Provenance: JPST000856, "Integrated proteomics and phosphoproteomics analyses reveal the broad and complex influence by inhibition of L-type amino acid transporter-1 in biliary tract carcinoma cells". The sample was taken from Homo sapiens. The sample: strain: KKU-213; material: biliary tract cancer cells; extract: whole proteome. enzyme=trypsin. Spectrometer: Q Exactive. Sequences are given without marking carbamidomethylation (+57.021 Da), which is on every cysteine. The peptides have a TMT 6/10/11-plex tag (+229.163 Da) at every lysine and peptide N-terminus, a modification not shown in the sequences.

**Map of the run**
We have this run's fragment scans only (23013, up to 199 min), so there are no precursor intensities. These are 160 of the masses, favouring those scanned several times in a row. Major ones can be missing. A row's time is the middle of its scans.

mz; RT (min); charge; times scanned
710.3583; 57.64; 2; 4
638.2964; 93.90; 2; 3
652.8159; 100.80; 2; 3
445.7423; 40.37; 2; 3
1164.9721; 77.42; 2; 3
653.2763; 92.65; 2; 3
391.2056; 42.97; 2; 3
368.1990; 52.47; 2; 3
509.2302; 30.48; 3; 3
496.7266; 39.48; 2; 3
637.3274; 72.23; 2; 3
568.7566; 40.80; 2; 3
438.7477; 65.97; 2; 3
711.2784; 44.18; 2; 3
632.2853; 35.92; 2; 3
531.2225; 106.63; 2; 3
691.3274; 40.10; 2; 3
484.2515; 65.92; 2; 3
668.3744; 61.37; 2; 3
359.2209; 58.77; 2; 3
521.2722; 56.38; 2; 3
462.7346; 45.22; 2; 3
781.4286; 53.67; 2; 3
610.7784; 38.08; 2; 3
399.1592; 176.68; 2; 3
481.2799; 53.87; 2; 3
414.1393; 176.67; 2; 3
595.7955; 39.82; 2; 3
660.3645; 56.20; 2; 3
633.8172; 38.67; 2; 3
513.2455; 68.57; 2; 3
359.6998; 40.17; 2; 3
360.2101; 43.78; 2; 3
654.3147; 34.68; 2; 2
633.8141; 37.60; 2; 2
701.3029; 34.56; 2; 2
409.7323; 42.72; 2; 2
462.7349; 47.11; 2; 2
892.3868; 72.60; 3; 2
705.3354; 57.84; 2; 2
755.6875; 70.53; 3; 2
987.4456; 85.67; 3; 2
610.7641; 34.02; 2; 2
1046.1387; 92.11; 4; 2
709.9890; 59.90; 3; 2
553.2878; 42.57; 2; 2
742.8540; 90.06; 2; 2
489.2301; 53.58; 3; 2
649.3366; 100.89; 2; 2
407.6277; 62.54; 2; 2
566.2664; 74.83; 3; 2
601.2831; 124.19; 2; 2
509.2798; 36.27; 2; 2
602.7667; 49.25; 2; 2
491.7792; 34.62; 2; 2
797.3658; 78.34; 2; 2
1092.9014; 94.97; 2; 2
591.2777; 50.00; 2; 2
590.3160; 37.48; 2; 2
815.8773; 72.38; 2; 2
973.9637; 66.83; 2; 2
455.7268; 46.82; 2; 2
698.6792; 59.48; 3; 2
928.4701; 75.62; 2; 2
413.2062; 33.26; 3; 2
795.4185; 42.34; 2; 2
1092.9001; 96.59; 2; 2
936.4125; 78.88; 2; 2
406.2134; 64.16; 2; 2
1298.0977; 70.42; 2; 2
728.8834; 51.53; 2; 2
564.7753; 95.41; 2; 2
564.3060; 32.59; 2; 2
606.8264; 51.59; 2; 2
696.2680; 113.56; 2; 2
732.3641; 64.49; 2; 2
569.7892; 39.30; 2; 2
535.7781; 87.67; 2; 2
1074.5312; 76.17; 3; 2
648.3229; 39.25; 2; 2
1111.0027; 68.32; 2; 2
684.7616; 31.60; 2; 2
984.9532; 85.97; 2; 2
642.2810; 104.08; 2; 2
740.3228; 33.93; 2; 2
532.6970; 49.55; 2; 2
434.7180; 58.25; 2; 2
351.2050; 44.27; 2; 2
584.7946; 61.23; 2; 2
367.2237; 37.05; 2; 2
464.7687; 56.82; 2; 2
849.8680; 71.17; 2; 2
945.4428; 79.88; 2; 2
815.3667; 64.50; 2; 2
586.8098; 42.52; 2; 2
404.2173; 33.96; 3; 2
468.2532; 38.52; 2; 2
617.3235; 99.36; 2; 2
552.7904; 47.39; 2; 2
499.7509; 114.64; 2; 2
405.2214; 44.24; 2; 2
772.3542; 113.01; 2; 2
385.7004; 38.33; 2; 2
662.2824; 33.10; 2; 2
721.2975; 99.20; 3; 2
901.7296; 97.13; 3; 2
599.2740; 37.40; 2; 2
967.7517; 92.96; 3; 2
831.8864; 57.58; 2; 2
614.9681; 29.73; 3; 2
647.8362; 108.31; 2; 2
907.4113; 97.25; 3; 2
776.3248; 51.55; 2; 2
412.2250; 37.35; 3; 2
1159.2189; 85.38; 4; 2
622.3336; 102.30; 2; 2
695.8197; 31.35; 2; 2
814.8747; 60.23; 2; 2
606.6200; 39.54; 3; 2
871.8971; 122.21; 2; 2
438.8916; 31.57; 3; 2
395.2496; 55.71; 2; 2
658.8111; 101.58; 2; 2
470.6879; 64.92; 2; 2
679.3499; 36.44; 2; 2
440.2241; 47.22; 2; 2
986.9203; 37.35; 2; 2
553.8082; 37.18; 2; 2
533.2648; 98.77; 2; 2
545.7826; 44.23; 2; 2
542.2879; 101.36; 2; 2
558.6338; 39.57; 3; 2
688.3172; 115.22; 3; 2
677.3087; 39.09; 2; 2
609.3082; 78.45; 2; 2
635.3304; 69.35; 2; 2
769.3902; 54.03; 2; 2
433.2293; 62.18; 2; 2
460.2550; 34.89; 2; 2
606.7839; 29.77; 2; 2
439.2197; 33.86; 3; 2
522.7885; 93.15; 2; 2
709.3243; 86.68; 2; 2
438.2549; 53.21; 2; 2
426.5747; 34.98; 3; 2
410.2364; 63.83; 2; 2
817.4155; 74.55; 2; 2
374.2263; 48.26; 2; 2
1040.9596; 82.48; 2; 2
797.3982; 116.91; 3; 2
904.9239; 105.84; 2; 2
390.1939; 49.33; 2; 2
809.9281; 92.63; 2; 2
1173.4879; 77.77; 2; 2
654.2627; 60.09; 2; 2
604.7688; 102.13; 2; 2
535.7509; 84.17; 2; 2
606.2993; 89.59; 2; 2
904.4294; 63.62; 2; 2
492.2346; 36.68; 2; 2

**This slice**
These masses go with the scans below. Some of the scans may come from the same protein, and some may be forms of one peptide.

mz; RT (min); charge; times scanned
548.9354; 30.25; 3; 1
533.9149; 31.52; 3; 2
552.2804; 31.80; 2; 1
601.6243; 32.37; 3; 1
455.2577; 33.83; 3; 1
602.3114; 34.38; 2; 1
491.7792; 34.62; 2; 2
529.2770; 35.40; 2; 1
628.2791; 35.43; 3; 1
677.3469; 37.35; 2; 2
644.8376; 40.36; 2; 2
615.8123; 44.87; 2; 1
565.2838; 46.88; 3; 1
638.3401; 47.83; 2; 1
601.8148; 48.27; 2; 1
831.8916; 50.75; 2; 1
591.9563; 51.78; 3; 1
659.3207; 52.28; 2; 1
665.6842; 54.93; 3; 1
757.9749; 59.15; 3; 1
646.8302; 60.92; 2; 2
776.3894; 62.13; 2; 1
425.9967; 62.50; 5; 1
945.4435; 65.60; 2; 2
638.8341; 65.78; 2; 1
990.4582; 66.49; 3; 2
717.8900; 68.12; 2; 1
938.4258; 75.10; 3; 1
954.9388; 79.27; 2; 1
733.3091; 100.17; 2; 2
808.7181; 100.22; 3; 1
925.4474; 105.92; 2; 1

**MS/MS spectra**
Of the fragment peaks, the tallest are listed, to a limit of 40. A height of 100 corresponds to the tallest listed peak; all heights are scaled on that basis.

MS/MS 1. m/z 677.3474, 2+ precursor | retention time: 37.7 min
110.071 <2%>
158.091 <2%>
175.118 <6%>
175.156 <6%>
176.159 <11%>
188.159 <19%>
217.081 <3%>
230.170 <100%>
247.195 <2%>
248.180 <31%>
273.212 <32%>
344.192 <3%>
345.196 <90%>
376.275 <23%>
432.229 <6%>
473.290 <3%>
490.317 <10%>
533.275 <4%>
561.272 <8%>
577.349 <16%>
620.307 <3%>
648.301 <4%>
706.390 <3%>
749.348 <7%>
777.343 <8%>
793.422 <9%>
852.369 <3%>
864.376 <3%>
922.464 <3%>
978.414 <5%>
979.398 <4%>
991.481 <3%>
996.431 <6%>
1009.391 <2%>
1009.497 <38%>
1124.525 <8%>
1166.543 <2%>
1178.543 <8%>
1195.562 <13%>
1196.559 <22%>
Match: N[+0.9840]SESESNK 0.99
Assignments: cleaved tag (230.170) | b1 (345.196) | y7 (1009.497) | y1 (376.275) | y3 (577.349) | y2 (490.317) | y5 (793.422) | b5 (777.343) | b3 (561.272) | a5 (749.348) | b2 (432.229) | b7 (978.414) | b4 (648.301) | a3 (533.275) | y4 (706.390) | y7-H2O (991.481) | y2-NH3 (473.290) | int. SE (217.081) | a4 (620.307) | b6 (864.376) | y6 (922.464)

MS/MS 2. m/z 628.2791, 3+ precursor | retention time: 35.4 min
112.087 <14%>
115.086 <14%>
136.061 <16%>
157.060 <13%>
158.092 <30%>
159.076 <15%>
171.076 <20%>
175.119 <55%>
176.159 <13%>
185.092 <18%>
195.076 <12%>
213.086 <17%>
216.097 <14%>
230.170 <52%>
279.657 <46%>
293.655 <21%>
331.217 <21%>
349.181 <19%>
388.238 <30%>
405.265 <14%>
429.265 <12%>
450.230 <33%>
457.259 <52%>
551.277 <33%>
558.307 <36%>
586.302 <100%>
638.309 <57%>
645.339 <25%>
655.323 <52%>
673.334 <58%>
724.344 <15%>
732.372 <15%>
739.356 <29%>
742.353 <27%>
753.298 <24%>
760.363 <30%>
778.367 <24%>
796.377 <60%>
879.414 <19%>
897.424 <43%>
Match: TGS[+79.9663]ESSQTGTSTTSSR 0.98
Assignments: b4-H3PO4 (586.302) | y8 (796.377) | b5-H3PO4 (673.334) | y6 (638.309) | y1 (175.119) | b3-H3PO4 (457.259) | cleaved tag (230.170) | y9 (897.424) | y5 (551.277) | y4 (450.230) | b2 (388.238) | b6-H3PO4 (760.363) | y1-NH3 (158.092) | y7 (739.356) | b5-H2O (753.298) | y8-H2O (778.367) | b1 (331.217) | y9-H2O (879.414) | y3 (349.181) | int. TG (159.076) | imm(R-NH3) (112.087) | int. SQ (216.097)

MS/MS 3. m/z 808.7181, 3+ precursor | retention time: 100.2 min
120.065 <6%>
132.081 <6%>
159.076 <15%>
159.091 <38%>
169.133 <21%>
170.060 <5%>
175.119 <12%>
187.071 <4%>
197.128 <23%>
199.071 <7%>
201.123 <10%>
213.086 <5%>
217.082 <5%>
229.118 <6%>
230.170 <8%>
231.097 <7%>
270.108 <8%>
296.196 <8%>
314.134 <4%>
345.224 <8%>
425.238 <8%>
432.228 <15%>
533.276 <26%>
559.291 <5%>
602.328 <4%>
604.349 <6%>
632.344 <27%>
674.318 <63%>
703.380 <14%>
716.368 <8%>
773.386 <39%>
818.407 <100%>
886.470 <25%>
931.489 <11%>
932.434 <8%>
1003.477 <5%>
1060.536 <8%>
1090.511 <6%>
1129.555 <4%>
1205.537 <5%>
Match: SDTVADIESEPVVESTETEGT 0.90
Assignments: b6 (818.407) | b4 (632.344) | b3 (533.276) | y2-H2O (159.076) | b2 (432.228) | b5 (703.380) | b7 (931.489) | int. PVV (296.196) | int. EPVV (425.238) | b8 (1060.536) | cleaved tag (230.170) | a4 (604.349) | y1 (120.065) | b9-H2O (1129.555) | int. SEP (314.134)

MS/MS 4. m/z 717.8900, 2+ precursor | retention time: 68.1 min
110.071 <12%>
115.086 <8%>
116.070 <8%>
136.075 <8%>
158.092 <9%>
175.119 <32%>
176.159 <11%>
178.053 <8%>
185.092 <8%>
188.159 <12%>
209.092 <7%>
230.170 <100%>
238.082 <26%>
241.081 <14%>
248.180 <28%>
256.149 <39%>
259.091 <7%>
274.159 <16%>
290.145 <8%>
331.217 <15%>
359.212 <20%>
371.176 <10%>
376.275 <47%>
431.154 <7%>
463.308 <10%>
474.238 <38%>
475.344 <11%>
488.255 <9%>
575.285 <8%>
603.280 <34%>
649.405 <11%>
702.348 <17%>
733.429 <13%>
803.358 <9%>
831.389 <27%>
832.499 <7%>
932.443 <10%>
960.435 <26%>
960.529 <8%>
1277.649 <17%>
Match: EN[+0.9840]EVEEVK 0.99
Assignments: cleaved tag (230.170) | y1 (376.275) | b2 (474.238) | b3 (603.280) | b5 (831.389) | b6 (960.435) | b1 (359.212) | b4 (702.348) | a1 (331.217) | y4 (733.429) | y2 (475.344) | a6 (932.443) | a3 (575.285) | y5 (832.499)

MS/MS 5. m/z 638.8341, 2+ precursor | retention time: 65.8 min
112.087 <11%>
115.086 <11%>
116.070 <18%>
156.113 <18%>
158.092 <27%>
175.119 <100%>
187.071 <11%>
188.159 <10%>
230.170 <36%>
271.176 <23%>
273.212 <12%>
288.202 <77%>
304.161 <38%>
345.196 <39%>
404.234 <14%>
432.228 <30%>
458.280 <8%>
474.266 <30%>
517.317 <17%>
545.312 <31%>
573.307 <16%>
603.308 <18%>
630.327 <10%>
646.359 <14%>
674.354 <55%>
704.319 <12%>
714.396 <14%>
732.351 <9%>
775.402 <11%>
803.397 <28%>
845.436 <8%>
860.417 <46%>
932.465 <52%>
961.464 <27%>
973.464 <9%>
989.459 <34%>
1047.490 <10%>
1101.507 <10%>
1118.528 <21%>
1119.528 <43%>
Match: DSLEEGELR 0.99
Assignments: y1 (175.119) | y2 (288.202) | b4 (674.354) | y8 (932.465) | b6 (860.417) | b1 (345.196) | cleaved tag (230.170) | b7 (989.459) | b3 (545.312) | b2 (432.228) | y4 (474.266) | b5 (803.397) | y1-NH3 (158.092) | a7 (961.464) | y2-NH3 (271.176) | y5 (603.308) | a3 (517.317) | a4 (646.359) | a2 (404.234) | int. EG (187.071) | imm(R-NH3) (112.087) | a5 (775.402) | y6 (732.351) | y7 (845.436)

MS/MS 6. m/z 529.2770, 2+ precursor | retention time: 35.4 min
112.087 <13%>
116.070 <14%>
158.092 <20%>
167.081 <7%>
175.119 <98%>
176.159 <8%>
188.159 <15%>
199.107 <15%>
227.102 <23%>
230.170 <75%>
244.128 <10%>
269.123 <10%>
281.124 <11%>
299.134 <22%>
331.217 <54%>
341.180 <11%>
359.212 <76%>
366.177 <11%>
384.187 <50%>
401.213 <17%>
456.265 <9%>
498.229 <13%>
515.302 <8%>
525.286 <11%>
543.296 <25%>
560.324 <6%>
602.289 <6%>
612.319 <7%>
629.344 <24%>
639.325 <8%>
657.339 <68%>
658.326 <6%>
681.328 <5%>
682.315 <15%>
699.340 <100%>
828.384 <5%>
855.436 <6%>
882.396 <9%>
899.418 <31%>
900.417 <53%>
Match: EPSNPER 0.98
Assignments: y6 (699.340) | y1 (175.119) | b1 (359.212) | cleaved tag (230.170) | b4 (657.339) | a1 (331.217) | y3-NH3 (384.187) | b3 (543.296) | a4 (629.344) | int. PE (227.102) | int. PSN (299.134) | y1-NH3 (158.092) | y3 (401.213) | int. PE-CO (199.107) | y6-NH3 (682.315) | imm(R-NH3) (112.087) | y4-NH3 (498.229) | int. PSN-H2O (281.124) | b3-H2O (525.286) | b2 (456.265) | b4-H2O (639.325) | a3 (515.302) | y5 (602.289) | y6-H2O (681.328)

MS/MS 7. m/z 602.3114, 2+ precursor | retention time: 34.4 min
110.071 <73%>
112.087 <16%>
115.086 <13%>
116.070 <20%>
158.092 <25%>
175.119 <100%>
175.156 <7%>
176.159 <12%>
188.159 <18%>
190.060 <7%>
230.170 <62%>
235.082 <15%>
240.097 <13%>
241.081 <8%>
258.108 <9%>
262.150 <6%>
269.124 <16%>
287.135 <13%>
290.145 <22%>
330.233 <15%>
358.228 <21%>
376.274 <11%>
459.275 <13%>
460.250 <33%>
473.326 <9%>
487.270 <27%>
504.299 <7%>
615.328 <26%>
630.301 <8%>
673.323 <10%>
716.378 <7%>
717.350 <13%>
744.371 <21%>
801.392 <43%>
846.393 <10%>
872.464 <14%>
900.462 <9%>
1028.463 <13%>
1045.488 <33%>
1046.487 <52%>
Match: QEQEGVER 0.99
Assignments: y1 (175.119) | cleaved tag (230.170) | b5 (801.392) | y4 (460.250) | b2 (487.270) | b3 (615.328) | y1-NH3 (158.092) | b1 (358.228) | b4 (744.371) | imm(R-NH3) (112.087) | a1 (330.233) | a6 (872.464) | y2-NH3 (287.135) | y6 (717.350) | int. EQ-H2O (240.097) | a2 (459.275) | y7 (846.393) | int. EQ (258.108) | b6 (900.462) | a4 (716.378)

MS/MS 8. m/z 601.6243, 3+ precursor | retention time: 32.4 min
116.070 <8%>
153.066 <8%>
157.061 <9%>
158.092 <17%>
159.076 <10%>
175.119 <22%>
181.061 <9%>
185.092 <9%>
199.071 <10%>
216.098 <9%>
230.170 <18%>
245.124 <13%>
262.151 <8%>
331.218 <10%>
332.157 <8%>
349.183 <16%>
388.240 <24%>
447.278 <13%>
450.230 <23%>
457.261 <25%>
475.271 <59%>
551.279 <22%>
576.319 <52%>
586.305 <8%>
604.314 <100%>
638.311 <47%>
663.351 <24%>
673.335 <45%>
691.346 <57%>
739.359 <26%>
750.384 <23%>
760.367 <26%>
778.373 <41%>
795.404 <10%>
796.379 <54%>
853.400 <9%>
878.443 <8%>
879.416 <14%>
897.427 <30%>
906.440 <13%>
Relative to scan 2, this peptide measures about 79.96 Da lighter. The peaks in common include that scan's y1, y3, y4, y5, y6, y7, y8 and y9.
Match: TGSESSQTGTSTTSSR 0.99
Assignments: b4 (604.314) | b3 (475.271) | b5 (691.346) | y8 (796.379) | a4 (576.319) | y6 (638.311) | b5-H2O (673.335) | b6 (778.373) | y9 (897.427) | b6-H2O (760.367) | y7 (739.359) | b3-H2O (457.261) | b2 (388.240) | a5 (663.351) | a6 (750.384) | y4 (450.230) | y5 (551.279) | y1 (175.119) | cleaved tag (230.170) | y1-NH3 (158.092) | y3 (349.183) | y9-H2O (879.416) | b7 (906.440) | a3 (447.278) | y2-NH3 (245.124) | b1 (331.218) | int. TG (159.076) | int. SQ (216.098) | y2 (262.151) | a7 (878.443) | b4-H2O (586.305) | y3-NH3 (332.157)

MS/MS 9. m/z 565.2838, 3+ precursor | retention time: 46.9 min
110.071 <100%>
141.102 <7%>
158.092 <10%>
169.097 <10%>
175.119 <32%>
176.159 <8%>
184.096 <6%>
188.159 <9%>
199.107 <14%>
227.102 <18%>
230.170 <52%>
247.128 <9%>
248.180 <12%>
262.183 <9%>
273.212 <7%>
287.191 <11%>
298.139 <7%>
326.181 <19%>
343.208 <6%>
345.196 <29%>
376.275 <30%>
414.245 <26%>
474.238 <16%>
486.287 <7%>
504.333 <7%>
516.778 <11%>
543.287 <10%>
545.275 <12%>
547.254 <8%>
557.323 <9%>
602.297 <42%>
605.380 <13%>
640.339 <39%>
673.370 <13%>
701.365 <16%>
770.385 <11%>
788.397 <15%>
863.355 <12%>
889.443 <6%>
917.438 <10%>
Match: DEAGVSEHPEAPAR 0.99
Assignments: imm(H) (110.071) | cleaved tag (230.170) | b4 (602.297) | y6 (640.339) | y1 (175.119) | b1 (345.196) | y4 (414.245) | y3-NH3 (326.181) | int. PE (227.102) | b5 (701.365) | b2 (474.238) | b6 (788.397) | int. PE-CO (199.107) | a5 (673.370) | b3 (545.275) | b6-H2O (770.385) | int. AP (169.097) | b7 (917.438) | y1-NH3 (158.092) | y5 (543.287) | int. PEA (298.139) | int. AP-CO (141.102) | y3 (343.208) | a7 (889.443)

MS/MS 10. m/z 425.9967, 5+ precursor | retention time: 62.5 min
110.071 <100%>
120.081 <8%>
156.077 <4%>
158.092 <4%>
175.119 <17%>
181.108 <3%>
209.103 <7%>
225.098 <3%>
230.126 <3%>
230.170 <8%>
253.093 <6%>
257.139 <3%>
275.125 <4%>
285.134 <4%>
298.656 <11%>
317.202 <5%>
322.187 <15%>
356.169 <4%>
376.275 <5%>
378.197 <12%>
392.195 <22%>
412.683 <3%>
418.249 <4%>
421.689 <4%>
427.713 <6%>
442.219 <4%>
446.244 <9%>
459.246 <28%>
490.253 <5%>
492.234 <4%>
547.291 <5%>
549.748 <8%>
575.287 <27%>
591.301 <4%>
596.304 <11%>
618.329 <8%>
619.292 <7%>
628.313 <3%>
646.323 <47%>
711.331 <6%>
Match: SEEAHAEDSVMDHHFR 0.99
Assignments: imm(H) (110.071) | b4 (646.323) | y3 (459.246) | b3 (575.287) | b5^2+ (392.195) | y1 (175.119) | y2 (322.187) | y4 (596.304) | y4^2+ (298.656) | b2 (446.244) | b8^2+ (549.748) | imm(F) (120.081) | cleaved tag (230.170) | a4 (618.329) | int. AH (209.103) | b6^2+ (427.713) | int. DH (253.093) | y5 (711.331) | b1 (317.202) | a3 (547.291) | b7^2+ (492.234) | y6^2+ (421.689) | int. HH (275.125) | int. HF (285.134) | y1-NH3 (158.092) | y3-NH3 (442.219) | y5^2+ (356.169) | a2 (418.249) | int. AH-CO (181.108) | int. HF-CO (257.139) | b4-H2O (628.313) | y3^2+ (230.126) | y6-H2O^2+ (412.683) | int. DH-CO (225.098)

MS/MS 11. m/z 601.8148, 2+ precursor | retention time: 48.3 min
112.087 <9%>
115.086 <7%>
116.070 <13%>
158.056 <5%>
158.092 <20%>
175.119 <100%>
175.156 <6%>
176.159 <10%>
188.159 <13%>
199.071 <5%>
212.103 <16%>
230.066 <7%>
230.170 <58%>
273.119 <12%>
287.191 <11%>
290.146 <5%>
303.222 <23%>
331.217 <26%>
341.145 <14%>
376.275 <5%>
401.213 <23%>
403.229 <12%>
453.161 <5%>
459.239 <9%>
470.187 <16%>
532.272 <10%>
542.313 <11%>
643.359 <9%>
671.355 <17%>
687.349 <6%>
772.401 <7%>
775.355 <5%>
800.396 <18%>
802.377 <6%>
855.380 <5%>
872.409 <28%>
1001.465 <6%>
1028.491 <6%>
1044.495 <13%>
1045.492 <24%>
Match: TPNEEIDR 0.99
Assignments: y1 (175.119) | cleaved tag (230.170) | y7 (872.409) | b1 (331.217) | a1 (303.222) | y1-NH3 (158.092) | b5 (800.396) | b4 (671.355) | int. PNEE (470.187) | int. PN (212.103) | int. PNE (341.145) | y3 (403.229) | y2-NH3 (273.119) | b3 (542.313) | y4 (532.272) | imm(R-NH3) (112.087) | a4 (643.359) | a5 (772.401) | y6 (775.355) | y7-NH3 (855.380) | y2 (290.146)

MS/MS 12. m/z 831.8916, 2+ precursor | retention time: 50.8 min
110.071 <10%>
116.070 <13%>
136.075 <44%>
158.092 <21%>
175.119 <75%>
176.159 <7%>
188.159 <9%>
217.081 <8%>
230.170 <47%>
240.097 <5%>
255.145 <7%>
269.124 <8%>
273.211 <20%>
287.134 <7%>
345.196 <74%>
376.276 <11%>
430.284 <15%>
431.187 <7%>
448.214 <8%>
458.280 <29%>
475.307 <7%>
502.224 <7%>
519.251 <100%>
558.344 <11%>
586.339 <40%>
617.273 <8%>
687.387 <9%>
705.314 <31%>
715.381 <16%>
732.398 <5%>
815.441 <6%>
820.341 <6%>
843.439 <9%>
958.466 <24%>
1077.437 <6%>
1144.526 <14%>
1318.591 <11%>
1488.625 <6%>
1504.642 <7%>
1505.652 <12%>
Match: DLQEQDADAGSER 0.99
Assignments: y5 (519.251) | y1 (175.119) | b1 (345.196) | cleaved tag (230.170) | b3 (586.339) | y7 (705.314) | b2 (458.280) | b6 (958.466) | y1-NH3 (158.092) | b4 (715.381) | a2 (430.284) | b8 (1144.526) | y12 (1318.591) | a3 (558.344) | a4 (687.387) | b5 (843.439) | y4 (448.214) | int. SE (217.081) | y2-NH3 (287.134) | y5-NH3 (502.224) | y4-NH3 (431.187) | y10 (1077.437) | a5 (815.441) | y8 (820.341)

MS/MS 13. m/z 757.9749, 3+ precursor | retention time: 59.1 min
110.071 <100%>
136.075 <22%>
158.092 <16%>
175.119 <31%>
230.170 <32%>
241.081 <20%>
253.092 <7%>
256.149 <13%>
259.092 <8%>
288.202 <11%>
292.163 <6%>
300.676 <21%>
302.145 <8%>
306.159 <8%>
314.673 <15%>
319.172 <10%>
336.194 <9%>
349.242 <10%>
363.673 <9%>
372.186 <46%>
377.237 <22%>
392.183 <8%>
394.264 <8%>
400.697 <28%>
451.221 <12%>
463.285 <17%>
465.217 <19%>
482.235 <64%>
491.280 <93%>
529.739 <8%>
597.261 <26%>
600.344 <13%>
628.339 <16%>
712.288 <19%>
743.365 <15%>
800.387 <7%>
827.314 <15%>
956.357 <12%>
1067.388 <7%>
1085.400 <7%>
Match: FNHDGEEEEEDDDYGSR 0.99
Assignments: imm(H) (110.071) | b2 (491.280) | y4 (482.235) | b4^2+ (372.186) | cleaved tag (230.170) | y1 (175.119) | b5^2+ (400.697) | y5 (597.261) | imm(Y) (136.075) | b1 (377.237) | int. EE-H2O (241.081) | y6 (712.288) | b6^2+ (465.217) | a2 (463.285) | y1-NH3 (158.092) | b3 (628.339) | b4 (743.365) | b3^2+ (314.673) | y7 (827.314) | a3 (600.344) | y8 (956.357) | y3 (319.172) | a1 (349.242) | b4-NH3^2+ (363.673) | b5-NH3^2+ (392.183) | b3-NH3^2+ (306.159) | b7^2+ (529.739) | int. EE (259.092) | y3-NH3 (302.145) | y9 (1085.400) | y9-H2O (1067.388) | b5 (800.387) | int. HD (253.092)

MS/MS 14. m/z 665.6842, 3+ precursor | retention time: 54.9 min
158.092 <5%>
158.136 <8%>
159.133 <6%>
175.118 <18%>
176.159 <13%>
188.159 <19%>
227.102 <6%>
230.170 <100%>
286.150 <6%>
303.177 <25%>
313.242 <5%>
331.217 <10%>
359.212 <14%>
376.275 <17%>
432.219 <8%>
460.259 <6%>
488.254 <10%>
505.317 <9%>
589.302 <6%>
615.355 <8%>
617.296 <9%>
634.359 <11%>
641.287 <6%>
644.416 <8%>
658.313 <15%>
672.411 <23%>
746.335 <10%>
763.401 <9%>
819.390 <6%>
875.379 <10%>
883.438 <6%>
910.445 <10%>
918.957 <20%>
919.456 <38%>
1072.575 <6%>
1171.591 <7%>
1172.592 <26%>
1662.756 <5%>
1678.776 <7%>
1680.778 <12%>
Match: EEEEEKEEEK 0.99
Assignments: cleaved tag (230.170) | y1 (376.275) | b1 (359.212) | y3 (634.359) | a1 (331.217) | b4 (746.335) | b5 (875.379) | b2 (488.254) | y4 (763.401) | b3 (617.296) | y2 (505.317) | a2 (460.259) | a3 (589.302)

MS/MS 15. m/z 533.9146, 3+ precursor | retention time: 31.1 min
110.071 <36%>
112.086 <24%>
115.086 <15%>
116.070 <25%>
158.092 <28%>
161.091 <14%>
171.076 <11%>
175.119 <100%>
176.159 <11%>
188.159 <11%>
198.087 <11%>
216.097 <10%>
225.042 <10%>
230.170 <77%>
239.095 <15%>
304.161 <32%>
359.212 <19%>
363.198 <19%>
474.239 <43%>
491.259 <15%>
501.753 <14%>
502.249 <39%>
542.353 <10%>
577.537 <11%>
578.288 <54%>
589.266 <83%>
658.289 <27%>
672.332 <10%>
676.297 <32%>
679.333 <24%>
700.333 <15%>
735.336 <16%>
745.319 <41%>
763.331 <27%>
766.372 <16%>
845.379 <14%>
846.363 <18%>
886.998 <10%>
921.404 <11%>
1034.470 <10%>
Match: EDDSSASTSQSTR 0.99
Assignments: y1 (175.119) | b3 (589.266) | cleaved tag (230.170) | y5 (578.288) | b2 (474.239) | b5-H2O (745.319) | b4 (676.297) | y1-NH3 (158.092) | b5 (763.331) | b4-H2O (658.289) | y6 (679.333) | imm(R-NH3) (112.086) | b1 (359.212) | y3 (363.198) | y7 (766.372) | a5 (735.336) | y4 (491.259) | int. SQ-H2O (198.087) | b7 (921.404) | int. SQ (216.097)

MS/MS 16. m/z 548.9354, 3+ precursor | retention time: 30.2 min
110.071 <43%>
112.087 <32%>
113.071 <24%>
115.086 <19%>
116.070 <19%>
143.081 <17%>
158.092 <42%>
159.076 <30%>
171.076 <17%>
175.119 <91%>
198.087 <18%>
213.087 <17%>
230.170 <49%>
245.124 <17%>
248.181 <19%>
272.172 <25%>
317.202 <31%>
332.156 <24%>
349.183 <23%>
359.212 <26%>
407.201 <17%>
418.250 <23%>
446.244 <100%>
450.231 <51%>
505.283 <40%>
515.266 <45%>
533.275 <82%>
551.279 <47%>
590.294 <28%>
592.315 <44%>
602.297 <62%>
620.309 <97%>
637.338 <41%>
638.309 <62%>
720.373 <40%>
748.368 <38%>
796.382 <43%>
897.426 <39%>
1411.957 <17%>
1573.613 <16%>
Relative to scan 8, this peptide measures about 158.07 Da lighter. The peaks in common include that scan's y1, y3, y4, y5, y6, y8 and y9. Shifted by that mass: scan 8's b3 to 317.202 (b1 here), b4 to 446.244 (b2 here), b5 to 533.275 (b3 here), b6 to 620.309 (b4 here), b7 to 748.368 (b5 here).
Match: SESSQTGTSTTSSR 0.99
Assignments: b2 (446.244) | b4 (620.309) | y1 (175.119) | b3 (533.275) | y6 (638.309) | b4-H2O (602.297) | y4 (450.231) | cleaved tag (230.170) | y5 (551.279) | b3-H2O (515.266) | a4 (592.315) | y8 (796.382) | y1-NH3 (158.092) | a3 (505.283) | a5 (720.373) | y9 (897.426) | b5 (748.368) | imm(R-NH3) (112.087) | b1 (317.202) | int. TG (159.076) | y3-NH3 (332.156) | a2 (418.250) | y3 (349.183) | y2-NH3 (245.124)

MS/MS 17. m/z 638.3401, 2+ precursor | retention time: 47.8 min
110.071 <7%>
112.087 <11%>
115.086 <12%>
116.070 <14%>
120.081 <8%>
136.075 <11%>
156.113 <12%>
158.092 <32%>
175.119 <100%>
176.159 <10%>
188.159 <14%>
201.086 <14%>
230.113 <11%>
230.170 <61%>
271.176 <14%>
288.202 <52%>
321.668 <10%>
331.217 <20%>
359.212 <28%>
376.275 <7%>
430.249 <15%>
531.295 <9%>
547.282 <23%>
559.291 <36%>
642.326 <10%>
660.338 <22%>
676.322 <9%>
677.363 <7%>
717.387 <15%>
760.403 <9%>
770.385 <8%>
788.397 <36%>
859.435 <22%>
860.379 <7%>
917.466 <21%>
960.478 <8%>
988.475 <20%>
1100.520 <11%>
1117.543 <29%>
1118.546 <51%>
Match: EAETQAEIR 0.99
Assignments: y1 (175.119) | cleaved tag (230.170) | y2 (288.202) | b5 (788.397) | b3 (559.291) | y1-NH3 (158.092) | b1 (359.212) | b6 (859.435) | b4 (660.338) | y8 (917.466) | b7 (988.475) | a1 (331.217) | y6 (717.387) | b2 (430.249) | y2-NH3 (271.176) | int. AE (201.086) | imm(R-NH3) (112.087) | int. TQ (230.113) | b4-H2O (642.326) | a5 (760.403) | a3 (531.295) | b5-H2O (770.385) | a7 (960.478)

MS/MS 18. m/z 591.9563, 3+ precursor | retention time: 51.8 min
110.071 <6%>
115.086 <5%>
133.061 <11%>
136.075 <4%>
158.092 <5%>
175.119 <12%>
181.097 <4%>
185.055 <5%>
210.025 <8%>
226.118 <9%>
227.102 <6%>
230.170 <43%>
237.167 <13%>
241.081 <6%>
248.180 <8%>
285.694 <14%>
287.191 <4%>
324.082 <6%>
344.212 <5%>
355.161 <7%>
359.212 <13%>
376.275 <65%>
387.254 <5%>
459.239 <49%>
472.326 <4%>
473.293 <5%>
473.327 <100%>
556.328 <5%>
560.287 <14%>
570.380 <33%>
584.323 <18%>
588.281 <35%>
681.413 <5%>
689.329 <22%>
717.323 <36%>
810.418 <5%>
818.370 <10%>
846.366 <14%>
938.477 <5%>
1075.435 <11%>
Match: GGDEEENDEPPK 0.99
Assignments: y2 (473.327) | y1 (376.275) | b3 (459.239) | cleaved tag (230.170) | b5 (717.323) | b4 (588.281) | y3 (570.380) | a5 (689.329) | b6 (846.366) | y3^2+ (285.694) | a4 (560.287) | y2^2+ (237.167) | b8 (1075.435) | a6 (818.370) | int. EP (227.102) | y4-H2O (681.413) | b2 (344.212) | b1 (287.191)

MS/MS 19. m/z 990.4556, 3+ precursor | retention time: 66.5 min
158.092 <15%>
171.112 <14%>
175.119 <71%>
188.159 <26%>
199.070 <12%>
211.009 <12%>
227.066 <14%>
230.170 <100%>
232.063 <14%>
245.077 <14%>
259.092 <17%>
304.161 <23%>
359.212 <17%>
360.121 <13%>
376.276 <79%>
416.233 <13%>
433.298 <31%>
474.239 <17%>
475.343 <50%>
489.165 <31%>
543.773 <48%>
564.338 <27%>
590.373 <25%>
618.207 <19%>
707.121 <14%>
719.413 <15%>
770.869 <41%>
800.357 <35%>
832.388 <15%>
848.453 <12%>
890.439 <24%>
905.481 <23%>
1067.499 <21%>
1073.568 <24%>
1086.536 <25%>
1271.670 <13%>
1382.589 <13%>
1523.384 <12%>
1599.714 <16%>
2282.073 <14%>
Match: ARQEEGADAS[+79.9663]EEDPTPAGEEDVK picked at isotope +1 0.90
Assignments: cleaved tag (230.170) | y1 (376.276) | y2 (475.343) | b8^2+ (543.773) | b13-H3PO4^2+ (800.357) | y3 (590.373) | b8 (1086.536) | y8 (1073.568) | y6 (905.481) | b13-H3PO4 (1599.714) | y4 (719.413) | y10 (1271.670) | y5 (848.453)

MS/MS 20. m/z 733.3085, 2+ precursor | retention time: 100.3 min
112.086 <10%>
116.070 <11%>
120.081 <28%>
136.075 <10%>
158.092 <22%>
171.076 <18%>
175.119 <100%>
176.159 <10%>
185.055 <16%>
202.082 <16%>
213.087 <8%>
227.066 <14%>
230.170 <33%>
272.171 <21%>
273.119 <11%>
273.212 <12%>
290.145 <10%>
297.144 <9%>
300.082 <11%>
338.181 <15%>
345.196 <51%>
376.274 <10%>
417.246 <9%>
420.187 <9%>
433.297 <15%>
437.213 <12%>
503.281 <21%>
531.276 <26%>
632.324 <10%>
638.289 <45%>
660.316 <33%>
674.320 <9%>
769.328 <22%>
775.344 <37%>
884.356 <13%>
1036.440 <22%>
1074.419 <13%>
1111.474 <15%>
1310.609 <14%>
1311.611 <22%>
Match: unknown

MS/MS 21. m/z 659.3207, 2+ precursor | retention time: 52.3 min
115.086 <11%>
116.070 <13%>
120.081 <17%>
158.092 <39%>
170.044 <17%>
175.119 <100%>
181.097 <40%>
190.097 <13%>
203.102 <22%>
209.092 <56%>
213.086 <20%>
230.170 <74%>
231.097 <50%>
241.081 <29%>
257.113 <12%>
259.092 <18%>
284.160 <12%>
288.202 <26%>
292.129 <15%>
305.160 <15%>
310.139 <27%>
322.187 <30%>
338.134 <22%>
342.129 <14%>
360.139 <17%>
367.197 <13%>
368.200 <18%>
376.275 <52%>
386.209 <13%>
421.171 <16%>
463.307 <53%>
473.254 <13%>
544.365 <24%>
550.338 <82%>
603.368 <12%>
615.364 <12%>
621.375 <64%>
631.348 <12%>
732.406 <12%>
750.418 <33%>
Match: unidentified

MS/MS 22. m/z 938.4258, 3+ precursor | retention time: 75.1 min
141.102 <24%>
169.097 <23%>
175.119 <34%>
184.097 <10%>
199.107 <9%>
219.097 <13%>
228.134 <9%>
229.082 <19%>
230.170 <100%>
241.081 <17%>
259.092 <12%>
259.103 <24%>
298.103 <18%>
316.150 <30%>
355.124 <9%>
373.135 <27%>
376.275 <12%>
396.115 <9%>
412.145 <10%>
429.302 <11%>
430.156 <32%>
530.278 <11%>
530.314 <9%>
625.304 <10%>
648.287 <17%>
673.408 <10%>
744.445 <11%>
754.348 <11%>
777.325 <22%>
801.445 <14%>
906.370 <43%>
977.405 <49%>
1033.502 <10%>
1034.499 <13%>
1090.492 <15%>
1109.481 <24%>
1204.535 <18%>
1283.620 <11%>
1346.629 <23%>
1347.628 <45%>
Match: ECEEEAINIQSTAPEEEHESPR 0.90
Assignments: cleaved tag (230.170) | b6 (977.405) | b5 (906.370) | y1 (175.119) | y9 (1109.481) | b4 (777.325) | b8 (1204.535) | b3 (648.287) | b7 (1090.492) | y6 (754.348) | y5 (625.304)

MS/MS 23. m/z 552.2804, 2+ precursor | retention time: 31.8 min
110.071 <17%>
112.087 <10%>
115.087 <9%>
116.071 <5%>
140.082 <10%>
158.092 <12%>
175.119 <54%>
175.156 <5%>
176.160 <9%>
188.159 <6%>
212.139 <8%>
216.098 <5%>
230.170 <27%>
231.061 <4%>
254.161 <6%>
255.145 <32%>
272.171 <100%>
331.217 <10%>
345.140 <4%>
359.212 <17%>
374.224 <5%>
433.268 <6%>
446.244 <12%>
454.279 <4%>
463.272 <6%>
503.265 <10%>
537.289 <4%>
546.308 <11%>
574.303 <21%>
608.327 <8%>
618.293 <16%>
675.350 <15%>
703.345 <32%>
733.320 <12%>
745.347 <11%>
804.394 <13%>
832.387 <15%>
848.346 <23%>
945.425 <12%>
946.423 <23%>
Match: ESQEEPR 0.99
Assignments: y2 (272.171) | y1 (175.119) | y2-NH3 (255.145) | b4 (703.345) | cleaved tag (230.170) | b3 (574.303) | b1 (359.212) | a4 (675.350) | b5 (832.387) | a5 (804.394) | b2 (446.244) | y1-NH3 (158.092) | a3 (546.308) | y6 (745.347) | imm(R-NH3) (112.087) | a1 (331.217) | y2-H2O (254.161) | int. SQ (216.098) | int. SQE (345.140)

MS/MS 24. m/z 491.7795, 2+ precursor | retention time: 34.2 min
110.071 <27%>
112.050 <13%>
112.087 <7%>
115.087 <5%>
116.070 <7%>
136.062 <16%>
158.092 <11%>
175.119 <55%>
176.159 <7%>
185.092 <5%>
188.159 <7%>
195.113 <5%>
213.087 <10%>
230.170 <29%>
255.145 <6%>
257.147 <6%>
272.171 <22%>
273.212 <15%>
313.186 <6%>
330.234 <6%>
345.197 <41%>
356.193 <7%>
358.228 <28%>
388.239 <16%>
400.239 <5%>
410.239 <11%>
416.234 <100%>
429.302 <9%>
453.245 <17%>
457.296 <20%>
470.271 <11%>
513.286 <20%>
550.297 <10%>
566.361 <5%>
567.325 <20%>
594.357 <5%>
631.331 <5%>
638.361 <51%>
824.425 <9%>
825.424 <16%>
Match: DAPPPTR 0.95
Assignments: b2 (416.234) | y1 (175.119) | y6 (638.361) | b1 (345.197) | cleaved tag (230.170) | y5 (567.325) | b3 (513.286) | y4-NH3 (453.245) | a2 (388.239) | y4 (470.271) | y1-NH3 (158.092) | y5-NH3 (550.297) | imm(R-NH3) (112.087) | y3-NH3 (356.193) | int. PP (195.113)

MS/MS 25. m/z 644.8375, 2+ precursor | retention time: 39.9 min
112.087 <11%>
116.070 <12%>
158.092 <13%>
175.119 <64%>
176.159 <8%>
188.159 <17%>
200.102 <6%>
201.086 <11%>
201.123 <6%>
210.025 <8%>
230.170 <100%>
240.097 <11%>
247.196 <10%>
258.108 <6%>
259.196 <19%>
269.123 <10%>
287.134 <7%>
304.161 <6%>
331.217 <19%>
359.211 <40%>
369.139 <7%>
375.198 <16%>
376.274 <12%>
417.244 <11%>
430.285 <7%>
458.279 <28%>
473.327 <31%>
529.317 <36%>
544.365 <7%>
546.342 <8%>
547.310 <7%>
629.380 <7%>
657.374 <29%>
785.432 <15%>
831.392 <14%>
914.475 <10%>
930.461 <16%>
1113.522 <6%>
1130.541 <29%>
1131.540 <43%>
Match: Q[+0.9840]VAQQEAER 0.99
Assignments: cleaved tag (230.170) | y1 (175.119) | b1 (359.211) | b3 (529.317) | b4 (657.374) | b2 (458.279) | a1 (331.217) | y8 (930.461) | y3 (375.198) | b5 (785.432) | y7 (831.392) | y1-NH3 (158.092) | int. QE-H2O (240.097) | imm(R-NH3) (112.087) | int. EA (201.086) | b6 (914.475) | a4 (629.380) | y2-NH3 (287.134) | a2 (430.285) | int. AQ (200.102) | y2 (304.161) | int. QE (258.108)

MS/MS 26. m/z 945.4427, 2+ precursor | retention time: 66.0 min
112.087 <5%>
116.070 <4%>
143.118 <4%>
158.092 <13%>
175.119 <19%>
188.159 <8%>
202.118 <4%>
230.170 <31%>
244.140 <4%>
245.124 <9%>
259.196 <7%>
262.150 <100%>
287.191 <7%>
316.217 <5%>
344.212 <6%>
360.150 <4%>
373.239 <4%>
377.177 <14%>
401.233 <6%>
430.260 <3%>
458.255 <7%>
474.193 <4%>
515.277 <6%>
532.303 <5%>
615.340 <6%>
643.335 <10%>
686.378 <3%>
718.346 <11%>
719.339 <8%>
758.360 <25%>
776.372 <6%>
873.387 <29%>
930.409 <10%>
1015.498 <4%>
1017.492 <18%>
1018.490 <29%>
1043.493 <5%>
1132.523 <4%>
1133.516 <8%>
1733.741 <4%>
Match: GGGGGQDN[+0.9840]GLEGLGNDSR 0.99
Assignments: y2 (262.150) | cleaved tag (230.170) | b8 (873.387) | b7 (758.360) | y1 (175.119) | y10 (1017.492) | y3 (377.177) | y1-NH3 (158.092) | y7 (718.346) | b9 (930.409) | b6 (643.335) | y2-NH3 (245.124) | b1 (287.191) | b4 (458.255) | a1 (259.196) | b3 (401.233) | b5 (515.277) | a6 (615.340) | b2 (344.212) | imm(R-NH3) (112.087) | b10 (1043.493) | a2 (316.217) | y3-NH3 (360.150) | y4-NH3 (474.193) | a3 (373.239) | y11 (1132.523) | y2-H2O (244.140) | a10 (1015.498) | a4 (430.260)

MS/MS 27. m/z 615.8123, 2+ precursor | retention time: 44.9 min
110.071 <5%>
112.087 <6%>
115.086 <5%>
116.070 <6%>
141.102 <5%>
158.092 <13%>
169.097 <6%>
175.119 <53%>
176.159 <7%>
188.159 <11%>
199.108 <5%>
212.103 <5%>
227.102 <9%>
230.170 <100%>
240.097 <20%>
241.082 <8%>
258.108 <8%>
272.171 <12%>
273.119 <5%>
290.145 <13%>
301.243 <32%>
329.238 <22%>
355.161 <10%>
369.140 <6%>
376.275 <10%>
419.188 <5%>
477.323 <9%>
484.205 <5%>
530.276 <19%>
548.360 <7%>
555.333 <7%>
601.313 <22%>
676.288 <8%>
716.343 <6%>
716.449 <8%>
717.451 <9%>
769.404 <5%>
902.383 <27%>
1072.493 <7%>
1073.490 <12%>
Match: VPEQEEDR 0.99
Assignments: cleaved tag (230.170) | y1 (175.119) | a1 (301.243) | y7 (902.383) | b1 (329.238) | y1-NH3 (158.092) | y2 (290.145) | int. PEQ (355.161) | y5 (676.288) | b3 (555.333) | imm(R-NH3) (112.087) | y3 (419.188) | int. PEQE (484.205) | y2-NH3 (273.119)

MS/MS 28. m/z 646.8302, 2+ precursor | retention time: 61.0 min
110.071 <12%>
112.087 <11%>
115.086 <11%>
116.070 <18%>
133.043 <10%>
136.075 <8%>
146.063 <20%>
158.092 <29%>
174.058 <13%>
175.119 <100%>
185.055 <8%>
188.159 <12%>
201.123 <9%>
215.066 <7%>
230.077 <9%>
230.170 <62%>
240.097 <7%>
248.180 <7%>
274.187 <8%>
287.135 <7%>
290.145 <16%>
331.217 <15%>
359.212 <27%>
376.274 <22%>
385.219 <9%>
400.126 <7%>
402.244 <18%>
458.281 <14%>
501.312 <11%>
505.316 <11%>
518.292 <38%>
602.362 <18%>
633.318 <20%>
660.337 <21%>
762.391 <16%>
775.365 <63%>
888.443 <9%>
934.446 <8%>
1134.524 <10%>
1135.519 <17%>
Match: Q[+0.9840]VSDDLTER 0.99
Assignments: y1 (175.119) | b5 (775.365) | cleaved tag (230.170) | y4 (518.292) | y1-NH3 (158.092) | b1 (359.212) | b4 (660.337) | y5 (633.318) | a1 (331.217) | b2 (458.281) | imm(R-NH3) (112.087) | b6 (888.443) | y8 (934.446) | y2-NH3 (287.135)

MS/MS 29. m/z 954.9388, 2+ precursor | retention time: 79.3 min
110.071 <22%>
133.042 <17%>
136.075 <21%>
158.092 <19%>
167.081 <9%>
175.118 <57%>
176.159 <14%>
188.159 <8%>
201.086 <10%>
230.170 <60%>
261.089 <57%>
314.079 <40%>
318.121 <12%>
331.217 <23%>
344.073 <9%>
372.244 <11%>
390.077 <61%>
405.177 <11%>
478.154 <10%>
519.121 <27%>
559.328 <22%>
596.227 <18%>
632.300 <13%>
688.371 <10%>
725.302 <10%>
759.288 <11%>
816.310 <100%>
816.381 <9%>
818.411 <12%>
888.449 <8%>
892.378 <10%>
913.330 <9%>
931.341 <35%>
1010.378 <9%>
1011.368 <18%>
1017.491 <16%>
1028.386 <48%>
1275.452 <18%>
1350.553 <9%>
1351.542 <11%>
Match: TIDEEAEMEEQAER 0.99
Assignments: cleaved tag (230.170) | y1 (175.118) | b1 (331.217) | b3 (559.328) | y1-NH3 (158.092) | b7 (1017.491) | y5 (632.300) | y7 (892.378) | b4 (688.371) | y11 (1350.553) | b6 (888.449)

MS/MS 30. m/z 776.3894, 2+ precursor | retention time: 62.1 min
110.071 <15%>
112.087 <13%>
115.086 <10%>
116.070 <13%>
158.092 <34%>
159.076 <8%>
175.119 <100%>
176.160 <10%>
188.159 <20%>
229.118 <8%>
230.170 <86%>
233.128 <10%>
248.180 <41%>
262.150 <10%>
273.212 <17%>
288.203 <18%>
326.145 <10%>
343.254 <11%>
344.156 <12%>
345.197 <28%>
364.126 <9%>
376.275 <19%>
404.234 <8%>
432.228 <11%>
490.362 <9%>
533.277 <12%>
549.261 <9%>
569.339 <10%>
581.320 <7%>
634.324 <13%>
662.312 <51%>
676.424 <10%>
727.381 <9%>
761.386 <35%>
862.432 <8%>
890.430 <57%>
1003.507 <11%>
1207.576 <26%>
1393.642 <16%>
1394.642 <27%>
Match: DSTEVEISTGER 0.99
Assignments: y1 (175.119) | cleaved tag (230.170) | b6 (890.430) | b4 (662.312) | b5 (761.386) | y1-NH3 (158.092) | b1 (345.197) | y11 (1207.576) | imm(R-NH3) (112.087) | a4 (634.324) | y3-NH3 (344.156) | b3 (533.277) | b7 (1003.507) | b2 (432.228) | y5 (549.261) | a6 (862.432) | a2 (404.234) | int. EV (229.118) | int. TG (159.076)

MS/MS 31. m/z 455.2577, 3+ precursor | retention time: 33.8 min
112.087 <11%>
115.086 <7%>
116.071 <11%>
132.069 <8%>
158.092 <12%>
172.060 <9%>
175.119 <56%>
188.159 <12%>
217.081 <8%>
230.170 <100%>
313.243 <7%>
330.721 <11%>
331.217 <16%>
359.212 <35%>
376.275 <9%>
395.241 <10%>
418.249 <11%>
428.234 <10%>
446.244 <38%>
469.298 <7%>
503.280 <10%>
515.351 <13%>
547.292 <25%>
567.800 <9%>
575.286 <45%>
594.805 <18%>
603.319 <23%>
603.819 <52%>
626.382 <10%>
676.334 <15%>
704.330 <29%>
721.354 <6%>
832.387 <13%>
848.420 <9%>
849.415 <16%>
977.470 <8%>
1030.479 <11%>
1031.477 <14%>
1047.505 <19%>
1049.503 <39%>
Match: ESEEQKR 0.99
Assignments: cleaved tag (230.170) | y1 (175.119) | b3 (575.286) | b2 (446.244) | b1 (359.212) | b4 (704.330) | a3 (547.292) | a1 (331.217) | a4 (676.334) | y2-NH3 (515.351) | b5 (832.387) | y1-NH3 (158.092) | a2 (418.249) | y3^2+ (330.721) | imm(R-NH3) (112.087) | b2-H2O (428.234) | y4^2+ (395.241) | y6^2+ (503.280) | int. SE (217.081)

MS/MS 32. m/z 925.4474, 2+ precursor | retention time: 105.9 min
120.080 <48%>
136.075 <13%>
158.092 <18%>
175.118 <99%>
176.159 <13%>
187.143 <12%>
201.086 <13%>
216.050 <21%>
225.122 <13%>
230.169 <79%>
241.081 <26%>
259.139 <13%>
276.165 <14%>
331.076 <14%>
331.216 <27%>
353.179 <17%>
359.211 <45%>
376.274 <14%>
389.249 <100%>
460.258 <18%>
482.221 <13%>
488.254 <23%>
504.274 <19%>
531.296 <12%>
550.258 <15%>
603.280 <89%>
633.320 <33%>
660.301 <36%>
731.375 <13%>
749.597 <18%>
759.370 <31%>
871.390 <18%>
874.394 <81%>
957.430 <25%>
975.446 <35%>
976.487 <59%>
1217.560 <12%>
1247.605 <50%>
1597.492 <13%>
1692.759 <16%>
Match: EEDGVDTIEEDLTR 0.99
Assignments: y3 (389.249) | y1 (175.118) | b3 (603.280) | b6 (874.394) | cleaved tag (230.169) | y8 (976.487) | y11 (1247.605) | b1 (359.211) | b4 (660.301) | b7 (975.446) | y5 (633.320) | b5 (759.370) | a1 (331.216) | b7-H2O (957.430) | b2 (488.254) | y4 (504.274) | a2 (460.258) | y1-NH3 (158.092) | y2 (276.165) | a5 (731.375) | y2-NH3 (259.139) | b9 (1217.560)

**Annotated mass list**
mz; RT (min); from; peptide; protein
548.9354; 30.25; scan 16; SESSQTGTSTTSSR; EIF4B
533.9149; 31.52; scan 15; EDDSSASTSQSTR; EIF4B
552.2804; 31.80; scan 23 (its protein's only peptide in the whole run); ESQEEPR; EPS8L2 (rests on one peptide)
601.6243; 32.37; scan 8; TGSESSQTGTSTTSSR; EIF4B
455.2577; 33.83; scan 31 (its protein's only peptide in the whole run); ESEEQKR; GLUD2 (or a close relative) (rests on one peptide)
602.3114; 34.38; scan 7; QEQEGVER; SYNE2
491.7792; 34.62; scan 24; DAPPPTR; SNRNP70
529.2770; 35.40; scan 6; EPSNPER; EIF4B
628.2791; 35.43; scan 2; TGS[+79.9663]ESSQTGTSTTSSR; EIF4B
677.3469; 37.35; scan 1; N[+0.9840]SESESNK; NUP50
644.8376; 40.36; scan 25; Q[+0.9840]VAQQEAER; PHB1
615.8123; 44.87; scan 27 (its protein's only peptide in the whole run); VPEQEEDR; TTC7A (rests on one peptide)
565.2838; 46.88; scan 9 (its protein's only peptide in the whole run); DEAGVSEHPEAPAR; ARHGEF5 (rests on one peptide)
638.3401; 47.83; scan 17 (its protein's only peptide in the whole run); EAETQAEIR; EVI5 (rests on one peptide)
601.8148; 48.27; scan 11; TPNEEIDR; DOCK7
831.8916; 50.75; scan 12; DLQEQDADAGSER; DHX57
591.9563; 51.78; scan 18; GGDEEENDEPPK; NUP50
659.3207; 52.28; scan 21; unknown; -
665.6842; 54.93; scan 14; EEEEEKEEEK; CANX
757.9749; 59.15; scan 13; FNHDGEEEEEDDDYGSR; ZC3H14
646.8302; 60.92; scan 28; Q[+0.9840]VSDDLTER; PHB1
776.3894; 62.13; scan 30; DSTEVEISTGER; DOCK7
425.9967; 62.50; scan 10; SEEAHAEDSVMDHHFR; SERBP1
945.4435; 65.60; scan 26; GGGGGQDN[+0.9840]GLEGLGNDSR; SNRNP70
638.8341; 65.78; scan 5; DSLEEGELR; CDK11B (or a close relative)
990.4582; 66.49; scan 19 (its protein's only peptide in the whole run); ARQEEGADAS[+79.9663]EEDPTPAGEEDVK picked at isotope +1; ERICH1 (rests on one peptide)
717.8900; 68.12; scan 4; EN[+0.9840]EVEEVK; SERBP1
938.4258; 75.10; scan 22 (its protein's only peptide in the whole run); ECEEEAINIQSTAPEEEHESPR; UTRN (rests on one peptide)
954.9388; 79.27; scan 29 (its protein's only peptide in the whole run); TIDEEAEMEEQAER; HERC1 (rests on one peptide)
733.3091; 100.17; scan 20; unknown; -
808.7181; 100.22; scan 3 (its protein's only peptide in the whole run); SDTVADIESEPVVESTETEGT; SCAF8 (rests on one peptide)
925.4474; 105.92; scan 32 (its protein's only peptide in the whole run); EEDGVDTIEEDLTR; ERICH1 (rests on one peptide)

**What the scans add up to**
- Scans 1 and 18: 2 peptides of Nuclear pore complex protein Nup50 (NUP50, Q9UKX7). These scans cover residues 207-214 and 335-346 of its 468 residues.
- Scans 2, 6, 8, 15 and 16: 4 peptides of Eukaryotic translation initiation factor 4B (EIF4B, P23588). These scans cover residues 129-135, 344-356 and 420-435 of its 611 residues.
- Scans 4 and 10: 2 peptides of SERPINE1 mRNA-binding protein 1 (SERBP1, Q8NC51). These scans cover residues 274-281 and 330-345 of its 408 residues.
- Scans 11 and 30: 2 peptides of Dedicator of cytokinesis protein 7 (DOCK7, Q96N67). These scans cover residues 214-221 and 418-429 of its 2140 residues.
- Scans 19 and 32: 2 peptides of Glutamate-rich protein 1 (ERICH1, Q86X53). These scans cover residues 245-267 and 271-284 of its 443 residues.
- Scans 24 and 26: 2 peptides of U1 small nuclear ribonucleoprotein 70 kDa (SNRNP70, P08621). These scans cover residues 53-59 and 394-411 of its 437 residues.
- Scans 25 and 28: 2 peptides of Prohibitin 1 (PHB1, P35232). These scans cover residues 149-157 and 187-195 of its 272 residues.